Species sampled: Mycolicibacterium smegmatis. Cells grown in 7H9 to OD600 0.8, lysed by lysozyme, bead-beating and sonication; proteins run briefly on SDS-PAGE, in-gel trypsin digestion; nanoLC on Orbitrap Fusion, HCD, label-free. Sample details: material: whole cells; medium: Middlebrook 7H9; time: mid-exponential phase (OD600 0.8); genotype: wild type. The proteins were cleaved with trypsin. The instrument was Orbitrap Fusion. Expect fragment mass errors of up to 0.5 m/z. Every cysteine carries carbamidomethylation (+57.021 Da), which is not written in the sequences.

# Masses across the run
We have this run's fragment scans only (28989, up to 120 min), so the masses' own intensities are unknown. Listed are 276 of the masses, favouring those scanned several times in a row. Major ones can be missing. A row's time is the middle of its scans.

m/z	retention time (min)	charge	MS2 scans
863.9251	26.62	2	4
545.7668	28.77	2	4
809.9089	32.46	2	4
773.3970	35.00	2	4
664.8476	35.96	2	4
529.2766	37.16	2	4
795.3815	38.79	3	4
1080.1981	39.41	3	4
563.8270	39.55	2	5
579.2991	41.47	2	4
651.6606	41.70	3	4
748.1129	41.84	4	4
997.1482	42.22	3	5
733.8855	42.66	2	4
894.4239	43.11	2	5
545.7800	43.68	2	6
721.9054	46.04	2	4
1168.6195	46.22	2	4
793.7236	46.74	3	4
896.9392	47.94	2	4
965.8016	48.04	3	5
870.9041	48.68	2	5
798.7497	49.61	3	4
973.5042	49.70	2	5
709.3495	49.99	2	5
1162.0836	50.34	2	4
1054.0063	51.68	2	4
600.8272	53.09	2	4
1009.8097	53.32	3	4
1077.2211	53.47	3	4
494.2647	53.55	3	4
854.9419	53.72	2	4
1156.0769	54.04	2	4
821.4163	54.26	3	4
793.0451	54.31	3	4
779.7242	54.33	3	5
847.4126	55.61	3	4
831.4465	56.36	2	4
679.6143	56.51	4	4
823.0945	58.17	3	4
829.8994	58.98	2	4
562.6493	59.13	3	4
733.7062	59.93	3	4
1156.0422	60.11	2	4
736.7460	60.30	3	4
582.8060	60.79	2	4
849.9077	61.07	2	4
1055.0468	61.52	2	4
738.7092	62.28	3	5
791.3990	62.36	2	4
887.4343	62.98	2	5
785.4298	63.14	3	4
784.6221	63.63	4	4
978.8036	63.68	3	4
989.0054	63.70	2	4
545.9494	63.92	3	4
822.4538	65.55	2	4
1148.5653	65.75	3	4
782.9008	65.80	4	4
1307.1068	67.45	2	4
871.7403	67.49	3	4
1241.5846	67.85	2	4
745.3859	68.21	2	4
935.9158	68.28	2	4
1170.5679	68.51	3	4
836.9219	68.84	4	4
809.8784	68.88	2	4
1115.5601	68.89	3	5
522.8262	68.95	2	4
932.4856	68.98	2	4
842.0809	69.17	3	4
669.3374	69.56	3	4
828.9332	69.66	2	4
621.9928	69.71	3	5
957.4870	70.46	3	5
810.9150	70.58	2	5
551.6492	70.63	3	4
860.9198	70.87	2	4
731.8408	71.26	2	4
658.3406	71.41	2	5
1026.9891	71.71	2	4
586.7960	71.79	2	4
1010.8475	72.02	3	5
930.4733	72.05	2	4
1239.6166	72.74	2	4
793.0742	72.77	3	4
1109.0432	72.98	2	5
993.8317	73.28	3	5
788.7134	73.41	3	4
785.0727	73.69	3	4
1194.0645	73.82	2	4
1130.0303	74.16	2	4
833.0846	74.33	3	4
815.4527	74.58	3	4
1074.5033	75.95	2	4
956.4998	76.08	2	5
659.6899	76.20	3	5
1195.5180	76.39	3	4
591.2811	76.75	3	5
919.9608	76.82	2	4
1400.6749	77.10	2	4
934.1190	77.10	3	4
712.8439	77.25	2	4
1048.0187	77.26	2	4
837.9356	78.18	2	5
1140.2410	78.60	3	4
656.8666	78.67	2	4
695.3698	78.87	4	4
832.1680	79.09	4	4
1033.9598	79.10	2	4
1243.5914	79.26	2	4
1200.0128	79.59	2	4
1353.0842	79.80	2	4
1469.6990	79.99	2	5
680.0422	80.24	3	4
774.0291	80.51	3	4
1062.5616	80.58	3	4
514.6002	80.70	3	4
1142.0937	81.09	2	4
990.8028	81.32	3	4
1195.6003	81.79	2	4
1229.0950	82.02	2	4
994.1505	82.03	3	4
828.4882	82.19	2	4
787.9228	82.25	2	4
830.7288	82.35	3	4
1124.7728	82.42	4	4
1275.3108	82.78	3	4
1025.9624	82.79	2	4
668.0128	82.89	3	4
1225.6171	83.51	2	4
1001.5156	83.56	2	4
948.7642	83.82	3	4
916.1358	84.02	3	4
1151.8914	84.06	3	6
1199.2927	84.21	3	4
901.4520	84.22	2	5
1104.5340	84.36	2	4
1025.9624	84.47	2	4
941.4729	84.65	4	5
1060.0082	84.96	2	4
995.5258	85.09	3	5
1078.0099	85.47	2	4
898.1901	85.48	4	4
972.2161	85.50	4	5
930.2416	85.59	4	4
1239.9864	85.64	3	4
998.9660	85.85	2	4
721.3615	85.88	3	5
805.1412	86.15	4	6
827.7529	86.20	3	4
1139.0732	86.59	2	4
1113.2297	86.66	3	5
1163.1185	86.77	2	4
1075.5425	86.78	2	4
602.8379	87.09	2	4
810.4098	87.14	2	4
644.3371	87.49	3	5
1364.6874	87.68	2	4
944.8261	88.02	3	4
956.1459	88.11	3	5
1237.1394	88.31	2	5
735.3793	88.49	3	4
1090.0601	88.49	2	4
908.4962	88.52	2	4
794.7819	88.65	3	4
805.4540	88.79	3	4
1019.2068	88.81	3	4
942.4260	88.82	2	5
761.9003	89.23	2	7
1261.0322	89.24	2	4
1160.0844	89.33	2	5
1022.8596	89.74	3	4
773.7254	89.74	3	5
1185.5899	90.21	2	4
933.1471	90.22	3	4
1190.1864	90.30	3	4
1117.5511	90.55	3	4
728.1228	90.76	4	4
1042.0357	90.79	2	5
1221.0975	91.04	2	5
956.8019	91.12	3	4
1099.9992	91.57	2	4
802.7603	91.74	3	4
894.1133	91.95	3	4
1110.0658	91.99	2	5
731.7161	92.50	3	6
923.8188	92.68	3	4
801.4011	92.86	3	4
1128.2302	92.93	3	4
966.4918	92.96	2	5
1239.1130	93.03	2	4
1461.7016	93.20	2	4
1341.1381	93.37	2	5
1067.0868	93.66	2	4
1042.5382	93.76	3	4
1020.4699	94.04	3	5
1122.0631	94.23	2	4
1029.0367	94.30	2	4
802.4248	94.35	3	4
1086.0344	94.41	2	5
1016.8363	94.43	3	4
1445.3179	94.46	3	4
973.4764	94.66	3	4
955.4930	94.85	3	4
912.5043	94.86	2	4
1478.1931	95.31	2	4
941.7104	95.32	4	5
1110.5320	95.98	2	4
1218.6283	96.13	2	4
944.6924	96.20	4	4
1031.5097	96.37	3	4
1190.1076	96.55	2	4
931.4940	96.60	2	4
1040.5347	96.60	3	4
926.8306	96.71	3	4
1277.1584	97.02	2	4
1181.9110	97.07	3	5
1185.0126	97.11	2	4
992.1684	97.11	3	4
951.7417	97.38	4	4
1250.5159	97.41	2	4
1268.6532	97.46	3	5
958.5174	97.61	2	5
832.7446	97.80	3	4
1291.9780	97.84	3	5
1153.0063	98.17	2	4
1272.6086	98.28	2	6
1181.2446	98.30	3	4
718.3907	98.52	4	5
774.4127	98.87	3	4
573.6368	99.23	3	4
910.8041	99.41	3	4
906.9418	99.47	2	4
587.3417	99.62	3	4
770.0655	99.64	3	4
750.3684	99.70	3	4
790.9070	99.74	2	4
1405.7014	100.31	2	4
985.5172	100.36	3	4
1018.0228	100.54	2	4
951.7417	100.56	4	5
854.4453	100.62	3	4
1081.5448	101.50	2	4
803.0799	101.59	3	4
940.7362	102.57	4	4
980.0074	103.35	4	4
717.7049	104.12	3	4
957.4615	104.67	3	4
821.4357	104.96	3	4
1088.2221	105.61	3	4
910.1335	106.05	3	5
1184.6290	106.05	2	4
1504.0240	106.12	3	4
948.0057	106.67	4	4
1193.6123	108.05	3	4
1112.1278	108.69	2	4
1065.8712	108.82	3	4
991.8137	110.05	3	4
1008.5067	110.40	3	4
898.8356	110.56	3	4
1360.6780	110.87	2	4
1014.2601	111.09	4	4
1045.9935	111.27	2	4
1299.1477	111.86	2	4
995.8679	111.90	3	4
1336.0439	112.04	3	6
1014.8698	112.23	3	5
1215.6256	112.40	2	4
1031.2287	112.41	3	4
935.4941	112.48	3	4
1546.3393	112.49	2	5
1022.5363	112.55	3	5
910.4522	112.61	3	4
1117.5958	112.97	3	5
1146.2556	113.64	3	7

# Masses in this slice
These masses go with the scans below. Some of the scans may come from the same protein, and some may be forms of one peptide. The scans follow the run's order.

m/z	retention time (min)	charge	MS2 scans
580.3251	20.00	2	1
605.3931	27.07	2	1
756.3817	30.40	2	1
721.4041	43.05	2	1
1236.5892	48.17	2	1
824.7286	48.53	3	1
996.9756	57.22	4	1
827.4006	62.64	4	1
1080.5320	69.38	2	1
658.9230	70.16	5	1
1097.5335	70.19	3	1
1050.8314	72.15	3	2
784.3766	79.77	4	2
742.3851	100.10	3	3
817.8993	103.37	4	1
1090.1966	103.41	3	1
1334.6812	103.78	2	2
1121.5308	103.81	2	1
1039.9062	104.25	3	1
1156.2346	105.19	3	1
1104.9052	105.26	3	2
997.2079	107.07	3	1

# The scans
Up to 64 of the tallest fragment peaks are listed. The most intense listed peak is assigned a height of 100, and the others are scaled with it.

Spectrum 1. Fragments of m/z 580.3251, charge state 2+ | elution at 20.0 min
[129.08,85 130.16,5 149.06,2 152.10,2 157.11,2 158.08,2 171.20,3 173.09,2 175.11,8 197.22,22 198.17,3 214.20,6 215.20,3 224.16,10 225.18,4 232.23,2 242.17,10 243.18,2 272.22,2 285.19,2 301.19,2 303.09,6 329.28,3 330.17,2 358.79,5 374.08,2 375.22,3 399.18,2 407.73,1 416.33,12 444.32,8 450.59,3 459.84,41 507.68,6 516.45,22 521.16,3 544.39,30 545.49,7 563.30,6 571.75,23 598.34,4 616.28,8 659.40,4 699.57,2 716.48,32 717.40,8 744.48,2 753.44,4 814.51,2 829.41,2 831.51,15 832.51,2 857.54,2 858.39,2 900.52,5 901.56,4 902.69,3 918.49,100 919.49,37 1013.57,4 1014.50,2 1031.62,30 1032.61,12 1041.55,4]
Peak labels: {"175.11": "y1 +R", "232.23": "y2 +G", "303.09": "y3 +A", "416.33": "y4 +L", "544.39": "y5 +K", "659.40": "y6 +D", "716.48": "y7 +G", "358.79": "y7(2+)", "831.51": "y8 +D", "918.49": "y9 +S", "459.84": "y9(2+)", "1031.62": "y10 +I", "516.45": "y10(2+)", "242.17": "b2 +KI", "329.28": "b3 +S", "444.32": "b4 +D", "616.28": "b6 +GD", "744.48": "b7 +K", "857.54": "b8 +L", "157.11": "y1-18", "158.08": "y1-17", "285.19": "y3-18", "399.18": "y4-17", "1013.57": "y10-18", "224.16": "b2-18", "598.34": "b6-18", "545.49": "y5 13C", "717.40": "y7 13C", "832.51": "y8 13C", "919.49": "y9 13C", "1032.61": "y10 13C"}
Sequences that fit:
1) KISDGDKLAGR, firm

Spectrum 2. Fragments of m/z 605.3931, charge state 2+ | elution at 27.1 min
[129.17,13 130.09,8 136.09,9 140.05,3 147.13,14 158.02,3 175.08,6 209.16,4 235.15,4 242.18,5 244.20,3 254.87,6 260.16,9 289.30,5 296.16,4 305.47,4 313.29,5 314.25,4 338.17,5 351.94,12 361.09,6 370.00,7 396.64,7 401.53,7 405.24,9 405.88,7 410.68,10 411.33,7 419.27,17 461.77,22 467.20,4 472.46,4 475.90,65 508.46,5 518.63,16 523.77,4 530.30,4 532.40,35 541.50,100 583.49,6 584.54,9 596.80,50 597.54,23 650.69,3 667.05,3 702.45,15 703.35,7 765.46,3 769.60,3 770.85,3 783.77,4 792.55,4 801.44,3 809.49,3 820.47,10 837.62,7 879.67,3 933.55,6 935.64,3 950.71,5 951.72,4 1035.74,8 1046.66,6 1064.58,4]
Peak labels: {"147.13": "y1 +K", "260.16": "y2 +L", "472.46": "y4 +VL", "769.60": "y7 +PVT", "313.29": "b2 +RR", "837.62": "b7", "419.27": "b7(2+)", "950.71": "b8 +L", "475.90": "b8(2+)", "532.40": "b9(2+) +L", "242.18": "y2-18", "879.67": "y8-18", "518.63": "y9-18(2+)", "296.16": "b2-17", "820.47": "b7-17", "933.55": "b8-17", "1046.66": "b9-17", "809.49": "a7", "129.17": "a1 or y1-18", "1035.74": "y9-18 or a9", "596.80": "parent-18(2+)", "951.72": "b8 13C"}
Sequences that fit:
1) RRQPVTVLLK, firm

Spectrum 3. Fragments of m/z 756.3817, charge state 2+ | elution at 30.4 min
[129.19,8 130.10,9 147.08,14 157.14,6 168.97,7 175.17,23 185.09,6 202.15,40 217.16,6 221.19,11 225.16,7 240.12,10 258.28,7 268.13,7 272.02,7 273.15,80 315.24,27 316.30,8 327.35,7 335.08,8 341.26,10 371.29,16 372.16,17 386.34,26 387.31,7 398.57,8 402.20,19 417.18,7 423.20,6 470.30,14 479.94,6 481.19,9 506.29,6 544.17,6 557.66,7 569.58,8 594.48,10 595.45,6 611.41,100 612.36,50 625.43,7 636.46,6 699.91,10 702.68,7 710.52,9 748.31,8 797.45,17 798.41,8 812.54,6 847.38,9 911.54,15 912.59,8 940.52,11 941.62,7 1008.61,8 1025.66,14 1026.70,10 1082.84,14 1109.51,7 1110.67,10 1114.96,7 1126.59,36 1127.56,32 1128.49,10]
Peak labels: {"175.17": "y1 +R", "611.41": "y6", "710.52": "y7 +V", "797.45": "y8 +S", "911.54": "y9 +N", "1025.66": "y10 +N", "1126.59": "y11 +T", "202.15": "b2 +SN", "273.15": "b3 +A", "157.14": "y1-18", "1008.61": "y10-17", "185.09": "b2-17", "470.30": "b5-17", "386.34": "y3 or b4", "612.36": "y6 13C", "798.41": "y8 13C", "912.59": "y9 13C", "1026.70": "y10 13C", "1127.56": "y11 13C"}
Sequences that fit:
1) SNAITNNSVPGAPNR, firm

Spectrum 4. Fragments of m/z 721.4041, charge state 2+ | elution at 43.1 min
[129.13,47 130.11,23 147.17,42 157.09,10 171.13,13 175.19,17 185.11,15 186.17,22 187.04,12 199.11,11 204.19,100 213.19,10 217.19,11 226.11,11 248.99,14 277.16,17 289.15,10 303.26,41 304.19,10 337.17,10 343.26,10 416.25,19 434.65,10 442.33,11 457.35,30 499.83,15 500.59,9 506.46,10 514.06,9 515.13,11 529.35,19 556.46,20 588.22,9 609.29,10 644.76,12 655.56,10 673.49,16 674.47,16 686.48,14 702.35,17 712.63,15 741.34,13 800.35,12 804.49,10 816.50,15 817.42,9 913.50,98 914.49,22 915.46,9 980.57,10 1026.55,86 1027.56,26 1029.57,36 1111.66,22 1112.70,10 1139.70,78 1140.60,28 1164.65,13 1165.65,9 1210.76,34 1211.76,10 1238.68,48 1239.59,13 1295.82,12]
Peak labels: {"147.17": "y1 +K", "204.19": "y2 +G", "303.26": "y3 +V", "416.25": "y4 +L", "529.35": "y5 +I", "816.50": "y8 +DGD", "171.13": "b2 +IG", "741.34": "b7", "913.50": "b9 +GD", "457.35": "b9(2+)", "1026.55": "b10 +I", "1139.70": "b11 +L", "1238.68": "b12 +V", "1295.82": "b13 +G", "129.13": "y1-18", "186.17": "y2-18", "609.29": "b6-17", "343.26": "a4", "442.33": "a5", "1111.66": "a11", "1210.76": "a12", "712.63": "parent-18(2+)", "817.42": "y8 13C", "914.49": "b9 13C", "1027.56": "b10 13C", "1140.60": "b11 13C", "1239.59": "b12 13C"}
Sequences that fit:
1) IGAEVRDGDILVGK, firm

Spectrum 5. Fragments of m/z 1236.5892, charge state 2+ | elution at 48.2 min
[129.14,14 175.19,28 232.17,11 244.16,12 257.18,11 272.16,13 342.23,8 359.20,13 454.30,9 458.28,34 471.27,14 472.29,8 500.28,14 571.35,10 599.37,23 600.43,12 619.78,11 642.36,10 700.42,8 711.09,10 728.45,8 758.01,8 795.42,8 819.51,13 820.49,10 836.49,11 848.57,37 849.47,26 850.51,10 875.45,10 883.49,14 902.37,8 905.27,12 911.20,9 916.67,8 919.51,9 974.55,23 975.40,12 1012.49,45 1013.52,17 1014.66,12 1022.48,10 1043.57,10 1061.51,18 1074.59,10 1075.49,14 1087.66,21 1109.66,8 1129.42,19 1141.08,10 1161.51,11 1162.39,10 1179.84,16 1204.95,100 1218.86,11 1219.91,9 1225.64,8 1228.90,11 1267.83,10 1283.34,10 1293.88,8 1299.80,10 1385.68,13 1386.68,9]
Peak labels: {"175.19": "y1 +R", "272.16": "y2 +P", "359.20": "y3 +S", "458.28": "y4 +V", "883.49": "y7 +YM(+15.99)D", "1225.64": "y10 +QVD", "257.18": "b2 +KK", "500.28": "b5 +GGE", "599.37": "b6 +V", "728.45": "b7 +E", "875.45": "b8 +F", "974.55": "b9 +V", "1061.51": "b10 +S", "795.42": "b15(2+)", "342.23": "y3-17", "1043.57": "b10-18", "571.35": "a6", "700.42": "a7", "975.40": "b9 13C"}
Sequences that fit:
1) KKGGEVEFVSADQVDYM(+15.99)DVSPR, firm

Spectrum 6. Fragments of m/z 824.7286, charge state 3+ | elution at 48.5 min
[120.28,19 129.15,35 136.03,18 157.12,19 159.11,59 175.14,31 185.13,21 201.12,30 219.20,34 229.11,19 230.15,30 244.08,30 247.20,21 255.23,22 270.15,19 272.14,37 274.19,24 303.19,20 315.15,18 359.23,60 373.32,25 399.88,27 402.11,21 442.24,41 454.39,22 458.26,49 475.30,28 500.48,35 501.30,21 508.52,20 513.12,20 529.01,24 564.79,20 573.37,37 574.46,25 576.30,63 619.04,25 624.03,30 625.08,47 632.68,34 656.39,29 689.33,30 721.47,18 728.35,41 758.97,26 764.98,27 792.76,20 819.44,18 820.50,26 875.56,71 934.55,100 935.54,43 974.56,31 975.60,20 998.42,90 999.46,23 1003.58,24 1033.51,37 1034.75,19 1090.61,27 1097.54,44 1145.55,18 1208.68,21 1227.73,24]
Same neutral mass as scan 5, at another charge and at about the same time. Recurring here: that scan's b7, b8, b9, y1, y2, y3 and y4.
Peak labels: {"175.14": "y1 +R", "272.14": "y2 +P", "359.23": "y3 +S", "458.26": "y4 +V", "573.37": "y5 +D", "442.24": "y7(2+) +YM(+15.99)", "998.42": "y8 +D", "1097.54": "y9 +V", "129.15": "b2(2+) +KK", "728.35": "b7", "875.56": "b8 +F", "974.56": "b9 +V", "157.12": "y1-18", "255.23": "y2-17", "136.03": "Imm-Y", "975.60": "b9 13C", "999.46": "y8 13C"}
Sequences that fit:
1) KKGGEVEFVSADQVDYM(+15.99)DVSPR, firm

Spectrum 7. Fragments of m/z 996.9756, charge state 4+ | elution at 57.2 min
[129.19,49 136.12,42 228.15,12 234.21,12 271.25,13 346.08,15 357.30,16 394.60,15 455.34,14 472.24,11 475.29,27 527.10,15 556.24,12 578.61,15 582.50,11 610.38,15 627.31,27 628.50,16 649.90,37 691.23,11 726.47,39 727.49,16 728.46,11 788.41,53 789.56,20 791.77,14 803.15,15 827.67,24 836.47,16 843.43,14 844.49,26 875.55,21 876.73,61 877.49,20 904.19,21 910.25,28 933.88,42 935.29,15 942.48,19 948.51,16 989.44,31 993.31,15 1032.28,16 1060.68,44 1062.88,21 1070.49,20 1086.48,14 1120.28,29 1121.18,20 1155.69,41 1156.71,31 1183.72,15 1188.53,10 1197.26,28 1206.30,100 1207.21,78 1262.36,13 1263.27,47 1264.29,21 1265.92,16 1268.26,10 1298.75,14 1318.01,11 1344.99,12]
Peak labels: {"475.29": "y4", "691.23": "y6 +TD", "788.41": "y7 +P", "875.55": "y8 +S", "989.44": "y9 +N", "1188.53": "y11 +QA", "1062.88": "y19(2+)", "1120.28": "y20(2+) +D", "1155.69": "y21(2+) +A", "1206.30": "y22(2+) +T", "228.15": "b2 +KV", "357.30": "b3 +E", "627.31": "b6 +NGV", "726.47": "b7 +V", "827.67": "b8 +T", "942.48": "b9 +D", "1070.49": "b10 +Q", "1183.72": "b11 +I", "1298.75": "b12 +D", "649.90": "b12(2+)", "876.73": "b23(3+)", "1197.26": "y22-18(2+)", "610.38": "b6-17", "346.08": "y3 or y6(2+)", "1060.68": "b19(2+) or y10", "136.12": "Imm-Y", "727.49": "b7 13C", "789.56": "y7 13C"}
Sequences that fit:
1) KVENGVVTDQIDYLTADEEDRHVVAQANSPTDENGR, firm

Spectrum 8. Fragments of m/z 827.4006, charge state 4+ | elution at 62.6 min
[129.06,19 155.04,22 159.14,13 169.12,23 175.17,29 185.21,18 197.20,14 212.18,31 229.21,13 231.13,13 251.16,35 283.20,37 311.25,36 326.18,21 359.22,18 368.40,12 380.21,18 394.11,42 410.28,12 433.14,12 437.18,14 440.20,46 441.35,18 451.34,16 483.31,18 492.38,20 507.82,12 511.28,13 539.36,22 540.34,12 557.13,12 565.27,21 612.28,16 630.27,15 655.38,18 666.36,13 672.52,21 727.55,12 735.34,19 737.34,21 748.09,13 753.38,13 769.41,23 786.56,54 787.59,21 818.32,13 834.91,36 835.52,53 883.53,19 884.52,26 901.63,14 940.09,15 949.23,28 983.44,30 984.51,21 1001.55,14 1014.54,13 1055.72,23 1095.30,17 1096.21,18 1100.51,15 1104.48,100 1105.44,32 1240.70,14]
Peak labels: {"175.17": "y1 +R", "786.56": "y6", "394.11": "y6(2+)", "901.63": "y7 +D", "1014.54": "y8 +I", "507.82": "y8(2+)", "672.52": "y11(2+) +VDD", "834.91": "y14(2+) +PVE", "949.23": "y16(2+) +EV", "1055.72": "y19(2+) +GGV", "1104.48": "y20(2+) +P", "251.16": "b2 +LH", "380.21": "b3 +E", "437.18": "b4 +G", "565.27": "b5 +Q", "283.20": "b5(2+)", "666.36": "b6 +T", "753.38": "b7 +S", "1001.55": "b9 +M(+15.99)T", "1100.51": "b10 +V", "735.34": "b7-18", "983.44": "b9-18", "769.41": "y6-17 or y21(3+)", "883.53": "y7-18 or b8-17", "884.52": "y15(2+) or y7-17", "787.59": "y6 13C", "984.51": "b9-18 13C"}
Sequences that fit:
1) LHEGQTSM(+15.99)TVPGGVEVPVEVDDIDHFGNRR, firm

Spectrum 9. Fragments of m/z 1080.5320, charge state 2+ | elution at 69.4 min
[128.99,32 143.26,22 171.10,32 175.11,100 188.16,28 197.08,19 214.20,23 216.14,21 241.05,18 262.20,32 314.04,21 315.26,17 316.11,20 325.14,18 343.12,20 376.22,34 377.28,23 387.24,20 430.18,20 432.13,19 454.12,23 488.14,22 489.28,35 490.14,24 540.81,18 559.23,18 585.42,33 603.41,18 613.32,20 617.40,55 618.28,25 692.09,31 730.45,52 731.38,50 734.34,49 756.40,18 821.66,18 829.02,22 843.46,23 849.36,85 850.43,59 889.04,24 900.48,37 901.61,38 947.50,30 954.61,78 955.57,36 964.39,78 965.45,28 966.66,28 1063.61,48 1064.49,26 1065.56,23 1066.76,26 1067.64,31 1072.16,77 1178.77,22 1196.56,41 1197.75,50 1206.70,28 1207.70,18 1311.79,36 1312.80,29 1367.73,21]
Peak labels: {"175.11": "y1 +R", "387.24": "y3 +LV", "954.61": "y9", "1067.64": "y10 +L", "1196.56": "y11 +E", "1311.79": "y12 +D", "734.34": "b6", "849.36": "b7 +D", "964.39": "b8 +D", "613.32": "y5-17", "316.11": "b3-18", "947.50": "b8-17", "850.43": "b7 13C", "955.57": "y9 13C", "965.45": "b8 13C", "1312.80": "y12 13C"}
Sequences that fit:
1) VFSREDDDELPAGVNELVR, good

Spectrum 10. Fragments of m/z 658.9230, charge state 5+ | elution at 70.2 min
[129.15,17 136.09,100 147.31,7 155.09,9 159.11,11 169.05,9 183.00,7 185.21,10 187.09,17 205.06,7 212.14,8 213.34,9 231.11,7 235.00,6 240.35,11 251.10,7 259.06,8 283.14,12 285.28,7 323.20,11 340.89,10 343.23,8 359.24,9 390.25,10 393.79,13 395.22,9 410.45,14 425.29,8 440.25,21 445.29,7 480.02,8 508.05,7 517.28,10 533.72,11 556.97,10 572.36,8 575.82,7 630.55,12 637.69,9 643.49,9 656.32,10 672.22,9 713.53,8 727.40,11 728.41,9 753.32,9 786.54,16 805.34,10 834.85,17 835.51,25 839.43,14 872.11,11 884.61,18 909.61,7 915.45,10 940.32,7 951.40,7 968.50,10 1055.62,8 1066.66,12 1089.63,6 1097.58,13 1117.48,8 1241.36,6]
Against scan 8, the neutral mass is about 15.99 Da lighter. Recurring here: that scan's b2, b5(2+), b7, y6(2+), y8(2+) and y19(2+).
Peak labels: {"445.29": "y3 +NRR", "393.79": "y6(2+) +HFG", "508.05": "y8(2+) +ID", "1055.62": "y19(2+)", "909.61": "y25(3+)", "251.10": "b2 +LH", "283.14": "b5(2+) +EGQ", "753.32": "b7 +TS", "968.50": "b9-17", "786.54": "y6 or y13(2+)"}
Sequences that fit:
1) LHEGQTSMTVPGGVEVPVEVDDIDHFGNRR, good

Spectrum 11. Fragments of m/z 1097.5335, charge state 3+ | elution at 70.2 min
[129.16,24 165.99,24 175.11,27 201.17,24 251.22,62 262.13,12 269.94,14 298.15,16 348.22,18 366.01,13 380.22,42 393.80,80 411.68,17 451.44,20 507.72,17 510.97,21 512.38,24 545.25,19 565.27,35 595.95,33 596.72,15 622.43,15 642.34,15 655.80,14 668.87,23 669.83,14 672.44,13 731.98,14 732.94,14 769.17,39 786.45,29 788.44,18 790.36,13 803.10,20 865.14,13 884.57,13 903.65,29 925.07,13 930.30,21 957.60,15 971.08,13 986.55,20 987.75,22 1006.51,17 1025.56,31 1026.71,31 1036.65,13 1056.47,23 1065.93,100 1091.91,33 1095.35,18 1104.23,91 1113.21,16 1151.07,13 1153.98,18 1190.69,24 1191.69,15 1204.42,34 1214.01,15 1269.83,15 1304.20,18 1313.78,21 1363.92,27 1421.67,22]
Compared with scan 8, the neutral mass is about 15.99 Da lighter. The peaks in common include that scan's b2, b3, b5, y1, y6, y6(2+), y11(2+) and y20(2+).
Peak labels: {"175.11": "y1 +R", "786.45": "y6", "393.80": "y6(2+)", "451.44": "y7(2+) +D", "672.44": "y11(2+)", "884.57": "y15(2+)", "1104.23": "y20(2+)", "1153.98": "y21(2+) +V", "1204.42": "y22(2+) +T", "1269.83": "y23(2+) +M", "1363.92": "y25(2+) +TS", "251.22": "b2 +LH", "380.22": "b3 +E", "565.27": "b5 +GQ", "987.75": "b28(3+)", "1304.20": "y24-18(2+)", "803.10": "b16-18(2+) or y22(3+)", "1091.91": "parent-18(3+)"}
Sequences that fit:
1) LHEGQTSMTVPGGVEVPVEVDDIDHFGNRR, firm

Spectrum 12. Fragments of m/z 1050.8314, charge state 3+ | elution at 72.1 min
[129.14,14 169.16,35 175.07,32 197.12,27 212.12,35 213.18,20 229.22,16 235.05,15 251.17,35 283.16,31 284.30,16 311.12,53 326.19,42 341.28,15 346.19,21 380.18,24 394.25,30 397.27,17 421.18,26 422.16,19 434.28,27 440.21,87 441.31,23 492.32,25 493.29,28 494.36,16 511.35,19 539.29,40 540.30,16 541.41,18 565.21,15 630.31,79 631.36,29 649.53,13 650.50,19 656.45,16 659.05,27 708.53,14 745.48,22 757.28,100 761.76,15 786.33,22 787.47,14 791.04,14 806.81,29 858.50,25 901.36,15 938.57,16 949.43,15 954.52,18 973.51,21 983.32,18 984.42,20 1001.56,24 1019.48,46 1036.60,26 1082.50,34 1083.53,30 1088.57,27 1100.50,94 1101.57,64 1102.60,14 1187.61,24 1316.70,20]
Relative to scan 8, this peptide measures about 156.10 Da lighter. Recurring here: scan 8's b2, b3, b5, b5(2+), b9, b10 and y1. Moved by the same mass: scan 8's y6 to 630.31 (y5 here), y8 to 858.50 (y7 here).
Peak labels: {"175.07": "y1 +R", "346.19": "y3 +GN", "493.29": "y4 +F", "630.31": "y5 +H", "858.50": "y7 +ID", "1088.57": "y9 +DD", "1187.61": "y10 +V", "1316.70": "y11 +E", "659.05": "y11(2+)", "708.53": "y12(2+) +V", "806.81": "y14(2+) +VP", "251.17": "b2 +LH", "380.18": "b3 +E", "565.21": "b5 +GQ", "283.16": "b5(2+)", "1001.56": "b9", "1100.50": "b10 +V", "656.45": "b13(2+) +PGG", "984.42": "b9-17", "1082.50": "b10-18", "973.51": "y8 or b19-18(2+)", "631.36": "y5 13C", "1101.57": "b10 13C"}
Sequences that fit:
1) LHEGQTSM(+15.99)TVPGGVEVPVEVDDIDHFGNR, firm

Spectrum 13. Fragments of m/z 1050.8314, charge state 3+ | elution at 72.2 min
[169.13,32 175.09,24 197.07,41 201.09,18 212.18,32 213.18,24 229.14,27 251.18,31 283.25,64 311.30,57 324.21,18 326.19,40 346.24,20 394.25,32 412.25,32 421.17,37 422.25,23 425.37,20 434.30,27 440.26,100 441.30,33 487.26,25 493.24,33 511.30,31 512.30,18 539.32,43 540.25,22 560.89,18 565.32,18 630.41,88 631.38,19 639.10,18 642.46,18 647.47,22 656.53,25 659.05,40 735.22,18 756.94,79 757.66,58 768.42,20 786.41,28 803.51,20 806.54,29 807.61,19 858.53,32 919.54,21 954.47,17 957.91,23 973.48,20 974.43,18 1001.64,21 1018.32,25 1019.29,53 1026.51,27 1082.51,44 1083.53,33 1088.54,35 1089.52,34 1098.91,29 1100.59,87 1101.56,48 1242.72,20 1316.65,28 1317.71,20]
Same precursor as scan 12 and at about the same time. Recurring here: scan 12's y3, y4, y5, y7, y9, y11, y11(2+) and y14(2+).
Peak labels: {"175.09": "y1 +R", "346.24": "y3 +GN", "493.24": "y4 +F", "630.41": "y5 +H", "858.53": "y7 +ID", "973.48": "y8 +D", "487.26": "y8(2+)", "1088.54": "y9 +D", "1316.65": "y11 +EV", "659.05": "y11(2+)", "756.94": "y13(2+) +PV", "806.54": "y14(2+) +V", "251.18": "b2 +LH", "565.32": "b5 +EGQ", "283.25": "b5(2+)", "1001.64": "b9", "1100.59": "b10 +V", "656.53": "b13(2+) +PGG", "631.38": "y5 13C", "1101.56": "b10 13C", "1317.71": "y11 13C"}
Sequences that fit:
1) LHEGQTSM(+15.99)TVPGGVEVPVEVDDIDHFGNR, firm

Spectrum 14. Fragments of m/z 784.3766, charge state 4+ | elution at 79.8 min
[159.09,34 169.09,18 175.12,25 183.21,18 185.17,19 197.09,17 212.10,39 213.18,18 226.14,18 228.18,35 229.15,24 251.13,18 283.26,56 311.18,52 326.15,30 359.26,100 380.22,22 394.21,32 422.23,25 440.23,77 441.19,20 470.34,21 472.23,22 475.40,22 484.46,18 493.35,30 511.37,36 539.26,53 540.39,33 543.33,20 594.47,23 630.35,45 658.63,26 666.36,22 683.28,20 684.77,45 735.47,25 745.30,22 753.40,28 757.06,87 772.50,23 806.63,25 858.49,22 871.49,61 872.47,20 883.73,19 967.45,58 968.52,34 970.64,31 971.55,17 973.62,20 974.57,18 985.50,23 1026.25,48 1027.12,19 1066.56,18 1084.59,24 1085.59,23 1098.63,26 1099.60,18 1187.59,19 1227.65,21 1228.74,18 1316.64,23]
Compared with scan 12, the neutral mass is about 16.00 Da lighter. Shared peaks include that scan's b5(2+), y1, y4, y5, y7, y10, y11 and y14(2+). Shifted by that mass: that scan's b9 to 985.50, b10 to 1084.59.
Peak labels: {"175.12": "y1 +R", "493.35": "y4 +FGN", "630.35": "y5 +H", "745.30": "y6 +D", "858.49": "y7 +I", "973.62": "y8 +D", "1187.59": "y10 +VD", "594.47": "y10(2+)", "1316.64": "y11 +E", "757.06": "y13(2+) +PV", "806.63": "y14(2+) +V", "1026.25": "y19(2+)", "684.77": "y19(3+)", "251.13": "b2 +LH", "380.22": "b3 +E", "283.26": "b5(2+) +GQ", "666.36": "b6 +T", "753.40": "b7 +S", "985.50": "b9 +MT", "1084.59": "b10 +V", "735.47": "b7-18", "967.45": "b9-18", "1066.56": "b10-18 or y20-18(2+)", "968.52": "b9-18 13C"}
Sequences that fit:
1) LHEGQTSMTVPGGVEVPVEVDDIDHFGNR, firm

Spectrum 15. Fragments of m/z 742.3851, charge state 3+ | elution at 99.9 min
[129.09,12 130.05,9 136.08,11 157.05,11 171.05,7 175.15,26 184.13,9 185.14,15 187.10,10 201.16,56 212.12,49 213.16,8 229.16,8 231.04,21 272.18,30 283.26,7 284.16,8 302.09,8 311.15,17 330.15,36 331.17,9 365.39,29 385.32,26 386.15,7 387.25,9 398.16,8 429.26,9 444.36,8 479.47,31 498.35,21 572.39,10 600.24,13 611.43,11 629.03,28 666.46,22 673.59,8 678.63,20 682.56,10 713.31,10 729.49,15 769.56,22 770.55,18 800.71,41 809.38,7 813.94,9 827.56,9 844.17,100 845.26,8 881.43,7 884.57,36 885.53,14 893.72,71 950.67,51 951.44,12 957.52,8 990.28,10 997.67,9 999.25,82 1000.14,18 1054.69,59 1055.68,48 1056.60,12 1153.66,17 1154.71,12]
Peak labels: {"175.15": "y1 +R", "387.25": "y3 +IV", "444.36": "y4 +G", "600.24": "y5 +R", "729.49": "y6 +E", "365.39": "y6(2+)", "957.52": "y8 +LD", "479.47": "y8(2+)", "572.39": "y10(2+) +AD", "629.03": "y11(2+) +L", "678.63": "y12(2+) +V", "800.71": "y14(2+) +DE", "844.17": "y15(2+) +S", "893.72": "y16(2+) +V", "950.67": "y17(2+) +N", "999.25": "y18(2+) +P", "229.16": "b2 +DI", "1153.66": "b11", "157.05": "y1-18", "682.56": "b13-18(2+)", "201.16": "a2", "1154.71": "b11 13C"}
Sequences that fit:
1) DIPNVSDEVLADLDERGIVR, firm

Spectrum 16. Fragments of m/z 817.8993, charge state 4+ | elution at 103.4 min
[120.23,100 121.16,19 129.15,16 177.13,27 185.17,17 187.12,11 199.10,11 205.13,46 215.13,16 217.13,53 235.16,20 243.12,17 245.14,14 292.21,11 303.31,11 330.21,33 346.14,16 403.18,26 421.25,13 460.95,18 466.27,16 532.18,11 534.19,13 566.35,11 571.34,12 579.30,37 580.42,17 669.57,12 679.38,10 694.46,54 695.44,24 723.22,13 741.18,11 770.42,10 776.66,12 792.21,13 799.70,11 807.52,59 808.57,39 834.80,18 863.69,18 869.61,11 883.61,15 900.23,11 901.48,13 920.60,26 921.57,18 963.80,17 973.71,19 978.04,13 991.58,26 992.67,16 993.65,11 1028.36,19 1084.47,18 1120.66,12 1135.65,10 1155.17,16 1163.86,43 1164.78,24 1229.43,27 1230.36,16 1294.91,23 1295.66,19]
Peak labels: {"303.31": "y2 +RK", "466.27": "y3 +Y", "579.30": "y4 +I", "694.46": "y5 +D", "807.52": "y6 +L", "920.60": "y7 +L", "460.95": "y7(2+)", "991.58": "y8 +A", "1120.66": "y9 +E", "963.80": "y17(2+)", "1028.36": "y18(2+) +E", "1163.86": "y21(2+) +GTL", "1229.43": "y22(2+) +M", "1294.91": "y23(2+) +M", "863.69": "y23(3+)", "901.48": "y24(3+) +I", "205.13": "b2 +FG", "129.15": "y1-18", "187.12": "b2-18", "421.25": "b4-18", "177.13": "a2", "1084.47": "y19(2+) or b10-17", "120.23": "Imm-F", "580.42": "y4 13C", "695.44": "y5 13C", "808.57": "y6 13C", "921.57": "y7 13C", "992.67": "y8 13C"}
Sequences that fit:
1) FGFSEIMMGTLEKDTTSGTDEALLDIYRK, firm

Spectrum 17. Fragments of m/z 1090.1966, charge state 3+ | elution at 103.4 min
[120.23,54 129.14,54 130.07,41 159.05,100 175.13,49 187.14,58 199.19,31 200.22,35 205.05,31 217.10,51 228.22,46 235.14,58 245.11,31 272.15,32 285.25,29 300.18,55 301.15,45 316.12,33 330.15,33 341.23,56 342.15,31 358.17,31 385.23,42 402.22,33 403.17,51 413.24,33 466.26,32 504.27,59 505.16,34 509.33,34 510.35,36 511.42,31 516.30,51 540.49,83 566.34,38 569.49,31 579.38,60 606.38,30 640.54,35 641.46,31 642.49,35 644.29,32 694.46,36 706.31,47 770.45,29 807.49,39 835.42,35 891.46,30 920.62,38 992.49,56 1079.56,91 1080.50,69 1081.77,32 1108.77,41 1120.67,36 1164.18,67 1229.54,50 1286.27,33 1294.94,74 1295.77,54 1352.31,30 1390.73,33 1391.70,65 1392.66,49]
Same neutral mass as scan 16, in a different charge state and at about the same time. Recurring here: that scan's y3, y4, y5, y6, y7, y9, y22(2+) and y23(2+).
Peak labels: {"466.26": "y3 +YRK", "579.38": "y4 +I", "694.46": "y5 +D", "807.49": "y6 +L", "920.62": "y7 +L", "1120.67": "y9 +EA", "1229.54": "y22(2+)", "1294.94": "y23(2+) +M", "205.05": "b2 +FG", "129.14": "y1-18", "285.25": "y2-18", "770.45": "y21-18(3+) or y21-17(3+)", "120.23": "Imm-F"}
Sequences that fit:
1) FGFSEIMMGTLEKDTTSGTDEALLDIYRK, good

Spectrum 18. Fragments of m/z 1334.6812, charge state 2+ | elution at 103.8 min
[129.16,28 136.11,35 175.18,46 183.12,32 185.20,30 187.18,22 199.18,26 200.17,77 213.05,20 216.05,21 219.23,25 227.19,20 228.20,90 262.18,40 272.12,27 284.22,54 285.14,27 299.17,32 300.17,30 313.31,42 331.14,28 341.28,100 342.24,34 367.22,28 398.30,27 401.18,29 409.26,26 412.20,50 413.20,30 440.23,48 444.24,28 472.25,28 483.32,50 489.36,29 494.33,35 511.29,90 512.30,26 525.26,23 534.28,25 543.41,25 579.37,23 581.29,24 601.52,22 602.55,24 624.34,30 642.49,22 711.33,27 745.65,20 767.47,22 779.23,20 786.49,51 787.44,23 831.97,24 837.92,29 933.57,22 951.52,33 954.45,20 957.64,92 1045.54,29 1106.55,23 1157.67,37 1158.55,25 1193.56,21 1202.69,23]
Peak labels: {"175.18": "y1 +R", "489.36": "y4 +LSN", "786.49": "y7 +AII", "1193.56": "y10 +YED", "957.64": "y16(2+)", "228.20": "b2 +NL", "341.28": "b3 +L", "440.23": "b4 +V", "511.29": "b5 +A", "624.34": "b6 +I", "272.12": "y2-17", "472.25": "y4-17", "494.33": "b5-17", "200.17": "a2", "313.31": "a3", "483.32": "a5", "136.11": "Imm-Y", "512.30": "b5 13C", "787.44": "y7 13C"}
Sequences that fit:
1) NLLVAIMPWEGHNYEDAIILSNR, firm

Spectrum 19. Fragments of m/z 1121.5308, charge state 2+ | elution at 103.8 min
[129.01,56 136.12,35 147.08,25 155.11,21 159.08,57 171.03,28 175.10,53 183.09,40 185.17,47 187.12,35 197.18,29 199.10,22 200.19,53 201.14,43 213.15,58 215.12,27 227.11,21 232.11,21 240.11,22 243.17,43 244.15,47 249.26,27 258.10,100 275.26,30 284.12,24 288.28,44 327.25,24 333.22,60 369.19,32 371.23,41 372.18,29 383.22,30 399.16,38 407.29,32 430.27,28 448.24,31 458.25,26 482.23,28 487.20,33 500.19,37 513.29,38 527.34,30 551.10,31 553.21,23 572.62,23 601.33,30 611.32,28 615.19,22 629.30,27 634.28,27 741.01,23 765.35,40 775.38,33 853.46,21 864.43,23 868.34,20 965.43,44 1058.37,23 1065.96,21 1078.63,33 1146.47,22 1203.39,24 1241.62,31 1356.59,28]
Peak labels: {"175.10": "y1 +R", "333.22": "y3 +GT", "448.24": "y4 +D", "634.28": "y6 +AD", "765.35": "y7 +M", "864.43": "y8 +V", "965.43": "y9 +T", "1078.63": "y10 +I", "1241.62": "y11 +Y", "1356.59": "y12 +D", "159.08": "b2 +TG", "258.10": "b3 +V", "371.23": "b4 +I", "500.19": "b5 +E", "629.30": "b6 +E", "430.27": "y4-18", "240.11": "b3-18", "482.23": "b5-18", "611.32": "b6-18", "868.34": "b9-18", "1146.47": "b11-18", "601.33": "a6", "136.12": "Imm-Y"}
Sequences that fit:
1) TGVIEEVSADYITVMADDGTR, firm

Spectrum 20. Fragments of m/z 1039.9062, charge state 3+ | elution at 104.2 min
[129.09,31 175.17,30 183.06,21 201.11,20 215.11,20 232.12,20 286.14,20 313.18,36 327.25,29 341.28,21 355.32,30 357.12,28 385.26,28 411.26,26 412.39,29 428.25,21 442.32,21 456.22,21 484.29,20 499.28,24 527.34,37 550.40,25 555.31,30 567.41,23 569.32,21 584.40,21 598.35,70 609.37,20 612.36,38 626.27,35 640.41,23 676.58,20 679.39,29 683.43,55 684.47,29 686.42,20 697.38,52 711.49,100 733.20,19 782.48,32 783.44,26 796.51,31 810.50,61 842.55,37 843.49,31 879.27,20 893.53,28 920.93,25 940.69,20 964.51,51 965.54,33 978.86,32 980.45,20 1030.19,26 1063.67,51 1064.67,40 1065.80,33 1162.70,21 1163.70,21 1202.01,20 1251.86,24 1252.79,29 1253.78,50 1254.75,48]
Peak labels: {"175.17": "y1 +R", "550.40": "y4 +YLV", "679.39": "y5 +E", "893.53": "y7 +TI", "964.51": "y8 +A", "1063.67": "y9 +V", "1162.70": "y10 +V", "940.69": "y26(3+)", "412.39": "b4", "782.48": "b8", "920.93": "b18(2+)", "978.86": "b19(2+) +D", "569.32": "a6", "1163.70": "b23(2+) or b12-17", "965.54": "y8 13C", "1064.67": "y9 13C"}
Sequences that fit:
1) KLGLNAGKPITSSTLTEEDVVATIEYLVR, firm

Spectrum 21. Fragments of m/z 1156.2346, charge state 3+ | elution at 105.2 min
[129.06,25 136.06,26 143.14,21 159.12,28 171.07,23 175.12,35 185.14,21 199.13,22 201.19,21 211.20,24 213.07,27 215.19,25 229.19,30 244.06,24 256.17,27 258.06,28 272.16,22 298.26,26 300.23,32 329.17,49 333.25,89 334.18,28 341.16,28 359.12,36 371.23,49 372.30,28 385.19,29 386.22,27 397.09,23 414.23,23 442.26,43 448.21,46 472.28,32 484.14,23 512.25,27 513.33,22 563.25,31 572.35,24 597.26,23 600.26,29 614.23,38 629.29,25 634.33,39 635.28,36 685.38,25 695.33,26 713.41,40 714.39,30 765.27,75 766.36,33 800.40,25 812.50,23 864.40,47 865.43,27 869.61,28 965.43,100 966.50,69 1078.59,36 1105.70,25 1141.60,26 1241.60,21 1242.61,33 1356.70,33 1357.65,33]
Relative to scan 19, this peptide measures about 1224.63 Da heavier. The peaks in common include scan 19's y4, y6, y7, y8, y9, y10, y11 and y12.
Peak labels: {"175.12": "y1 +R", "333.25": "y3 +GT", "448.21": "y4 +D", "563.25": "y5 +D", "634.33": "y6 +A", "765.27": "y7 +M", "864.40": "y8 +V", "965.43": "y9 +T", "1078.59": "y10 +I", "1241.60": "y11 +Y", "1356.70": "y12 +D", "143.14": "b2 +AA", "256.17": "b3 +I", "371.23": "b4 +D", "442.26": "b5 +A", "614.23": "b7 +GD", "713.41": "b8 +V", "812.50": "b9 +V", "695.33": "b8-18", "414.23": "a5", "685.38": "a8", "1242.61": "b25-18(2+) or y23(2+)", "136.06": "Imm-Y", "766.36": "y7 13C", "865.43": "y8 13C", "966.50": "y9 13C", "1357.65": "y12 13C"}
Sequences that fit:
1) AAIDAGDVVVADKTGVIEEVSADYITVMADDGTR, firm

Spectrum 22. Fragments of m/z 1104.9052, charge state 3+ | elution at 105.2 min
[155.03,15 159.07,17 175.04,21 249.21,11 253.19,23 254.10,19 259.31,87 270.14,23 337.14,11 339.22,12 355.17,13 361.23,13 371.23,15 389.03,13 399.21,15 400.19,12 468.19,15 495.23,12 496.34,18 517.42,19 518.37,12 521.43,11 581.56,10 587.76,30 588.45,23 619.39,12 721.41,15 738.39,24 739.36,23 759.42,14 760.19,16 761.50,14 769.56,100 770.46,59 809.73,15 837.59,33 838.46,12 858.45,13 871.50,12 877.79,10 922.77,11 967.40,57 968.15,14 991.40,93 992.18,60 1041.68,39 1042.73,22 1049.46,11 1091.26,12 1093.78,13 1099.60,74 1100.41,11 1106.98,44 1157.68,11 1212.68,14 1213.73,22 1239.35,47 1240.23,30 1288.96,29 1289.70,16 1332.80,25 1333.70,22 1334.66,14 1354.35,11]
Peak labels: {"175.04": "y1 +R", "361.23": "y2 +W", "517.42": "y3 +R", "259.31": "y3(2+)", "587.76": "y9(2+)", "769.56": "y12(2+) +SFE", "877.79": "y14(2+) +TD", "270.14": "b2 +LR", "399.21": "b3 +E", "738.39": "b6 +PLE", "837.59": "b7 +V", "1332.80": "b12", "759.42": "y6-17", "858.45": "y7-17", "253.19": "b2-17", "721.41": "b6-17", "371.23": "a3", "468.19": "a4 or b8(2+)", "496.34": "b4 or b9(2+)", "991.40": "b9 or y16(2+)", "159.07": "Imm-W", "838.46": "b7 13C", "1333.70": "b12 13C"}
Sequences that fit:
1) LREPLEVPGLLDVQTDSFEWLVGSDRWR, firm

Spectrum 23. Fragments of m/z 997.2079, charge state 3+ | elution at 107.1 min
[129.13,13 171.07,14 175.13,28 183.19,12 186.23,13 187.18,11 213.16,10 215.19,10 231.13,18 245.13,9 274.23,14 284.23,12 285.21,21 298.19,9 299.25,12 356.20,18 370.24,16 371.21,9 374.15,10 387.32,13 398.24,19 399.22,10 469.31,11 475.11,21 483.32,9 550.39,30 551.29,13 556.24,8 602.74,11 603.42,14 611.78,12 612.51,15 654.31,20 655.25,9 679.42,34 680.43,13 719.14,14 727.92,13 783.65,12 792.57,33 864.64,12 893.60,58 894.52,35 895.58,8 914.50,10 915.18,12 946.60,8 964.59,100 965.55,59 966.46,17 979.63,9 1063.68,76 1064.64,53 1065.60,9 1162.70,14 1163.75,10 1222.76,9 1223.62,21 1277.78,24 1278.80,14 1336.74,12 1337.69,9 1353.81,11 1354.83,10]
Relative to scan 20, the neutral mass is about 128.09 Da lighter. The peaks in common include scan 20's y1, y4, y5, y7, y8, y9 and y10. Shifted by that mass, divided by the ion's charge: scan 20's b4 to 284.23 (b3 here), b8 to 654.31 (b7 here), b19(2+) to 914.50 (b18(2+) here).
Peak labels: {"175.13": "y1 +R", "274.23": "y2 +V", "387.32": "y3 +L", "550.39": "y4 +Y", "679.42": "y5 +E", "893.60": "y7 +TI", "964.59": "y8 +A", "1063.68": "y9 +V", "1162.70": "y10 +V", "1277.78": "y11 +D", "171.07": "b2 +LG", "284.23": "b3 +L", "398.24": "b4 +N", "469.31": "b5 +A", "654.31": "b7 +GK", "864.64": "b9 +PI", "727.92": "b15(2+)", "914.50": "b18(2+) +EED", "946.60": "y8-18", "1222.76": "b13-18", "719.14": "b15-18(2+)", "783.65": "b16-18(2+)", "370.24": "y3-17 or a4", "792.57": "y6 or b16(2+)", "1353.81": "b14 or y25(2+)", "551.29": "y4 13C", "655.25": "b7 13C", "680.43": "y5 13C", "894.52": "y7 13C", "1064.64": "y9 13C", "1163.75": "y10 13C", "1278.80": "y11 13C"}
Sequences that fit:
1) LGLNAGKPITSSTLTEEDVVATIEYLVR, firm

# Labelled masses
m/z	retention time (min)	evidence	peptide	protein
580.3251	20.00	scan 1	KISDGDKLAGR	rpoB
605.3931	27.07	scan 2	RRQPVTVLLK	rpoB
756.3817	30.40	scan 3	SNAITNNSVPGAPNR	rpoB
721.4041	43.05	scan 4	IGAEVRDGDILVGK	rpoB
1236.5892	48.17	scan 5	KKGGEVEFVSADQVDYM(+15.99)DVSPR	rpoB
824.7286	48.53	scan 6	KKGGEVEFVSADQVDYM(+15.99)DVSPR	rpoB
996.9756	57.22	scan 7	KVENGVVTDQIDYLTADEEDRHVVAQANSPTDENGR	rpoB
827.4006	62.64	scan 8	LHEGQTSM(+15.99)TVPGGVEVPVEVDDIDHFGNRR	rpoB
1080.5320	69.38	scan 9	VFSREDDDELPAGVNELVR	rpoB
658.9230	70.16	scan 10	LHEGQTSMTVPGGVEVPVEVDDIDHFGNRR	rpoB
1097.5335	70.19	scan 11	LHEGQTSMTVPGGVEVPVEVDDIDHFGNRR	rpoB
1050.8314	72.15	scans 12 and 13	LHEGQTSM(+15.99)TVPGGVEVPVEVDDIDHFGNR	rpoB
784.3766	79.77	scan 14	LHEGQTSMTVPGGVEVPVEVDDIDHFGNR	rpoB
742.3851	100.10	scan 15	DIPNVSDEVLADLDERGIVR	rpoB
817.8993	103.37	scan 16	FGFSEIMMGTLEKDTTSGTDEALLDIYRK	rpoB
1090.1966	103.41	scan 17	FGFSEIMMGTLEKDTTSGTDEALLDIYRK	rpoB
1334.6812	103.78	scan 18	NLLVAIMPWEGHNYEDAIILSNR	rpoB
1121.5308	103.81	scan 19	TGVIEEVSADYITVMADDGTR	rpoB
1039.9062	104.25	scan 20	KLGLNAGKPITSSTLTEEDVVATIEYLVR	rpoB
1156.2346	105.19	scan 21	AAIDAGDVVVADKTGVIEEVSADYITVMADDGTR	rpoB
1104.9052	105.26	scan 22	LREPLEVPGLLDVQTDSFEWLVGSDRWR	rpoB
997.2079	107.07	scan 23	LGLNAGKPITSSTLTEEDVVATIEYLVR	rpoB

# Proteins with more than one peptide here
- Scans 1, 2, 3, 4, 5, 6, 7, 8, 9, 10, 11, 12, 13, 14, 15, 16, 17, 18, 19, 20, 21, 22 and 23: 17 peptides of DNA-directed RNA polymerase subunit beta (rpoB, P60281). These scans cover residues 15-29, 35-62, 221-230, 243-271, 310-368, 509-544, 554-575, 625-658, 709-731, 763-796, 843-861 and 869-879 of its 1169 residues.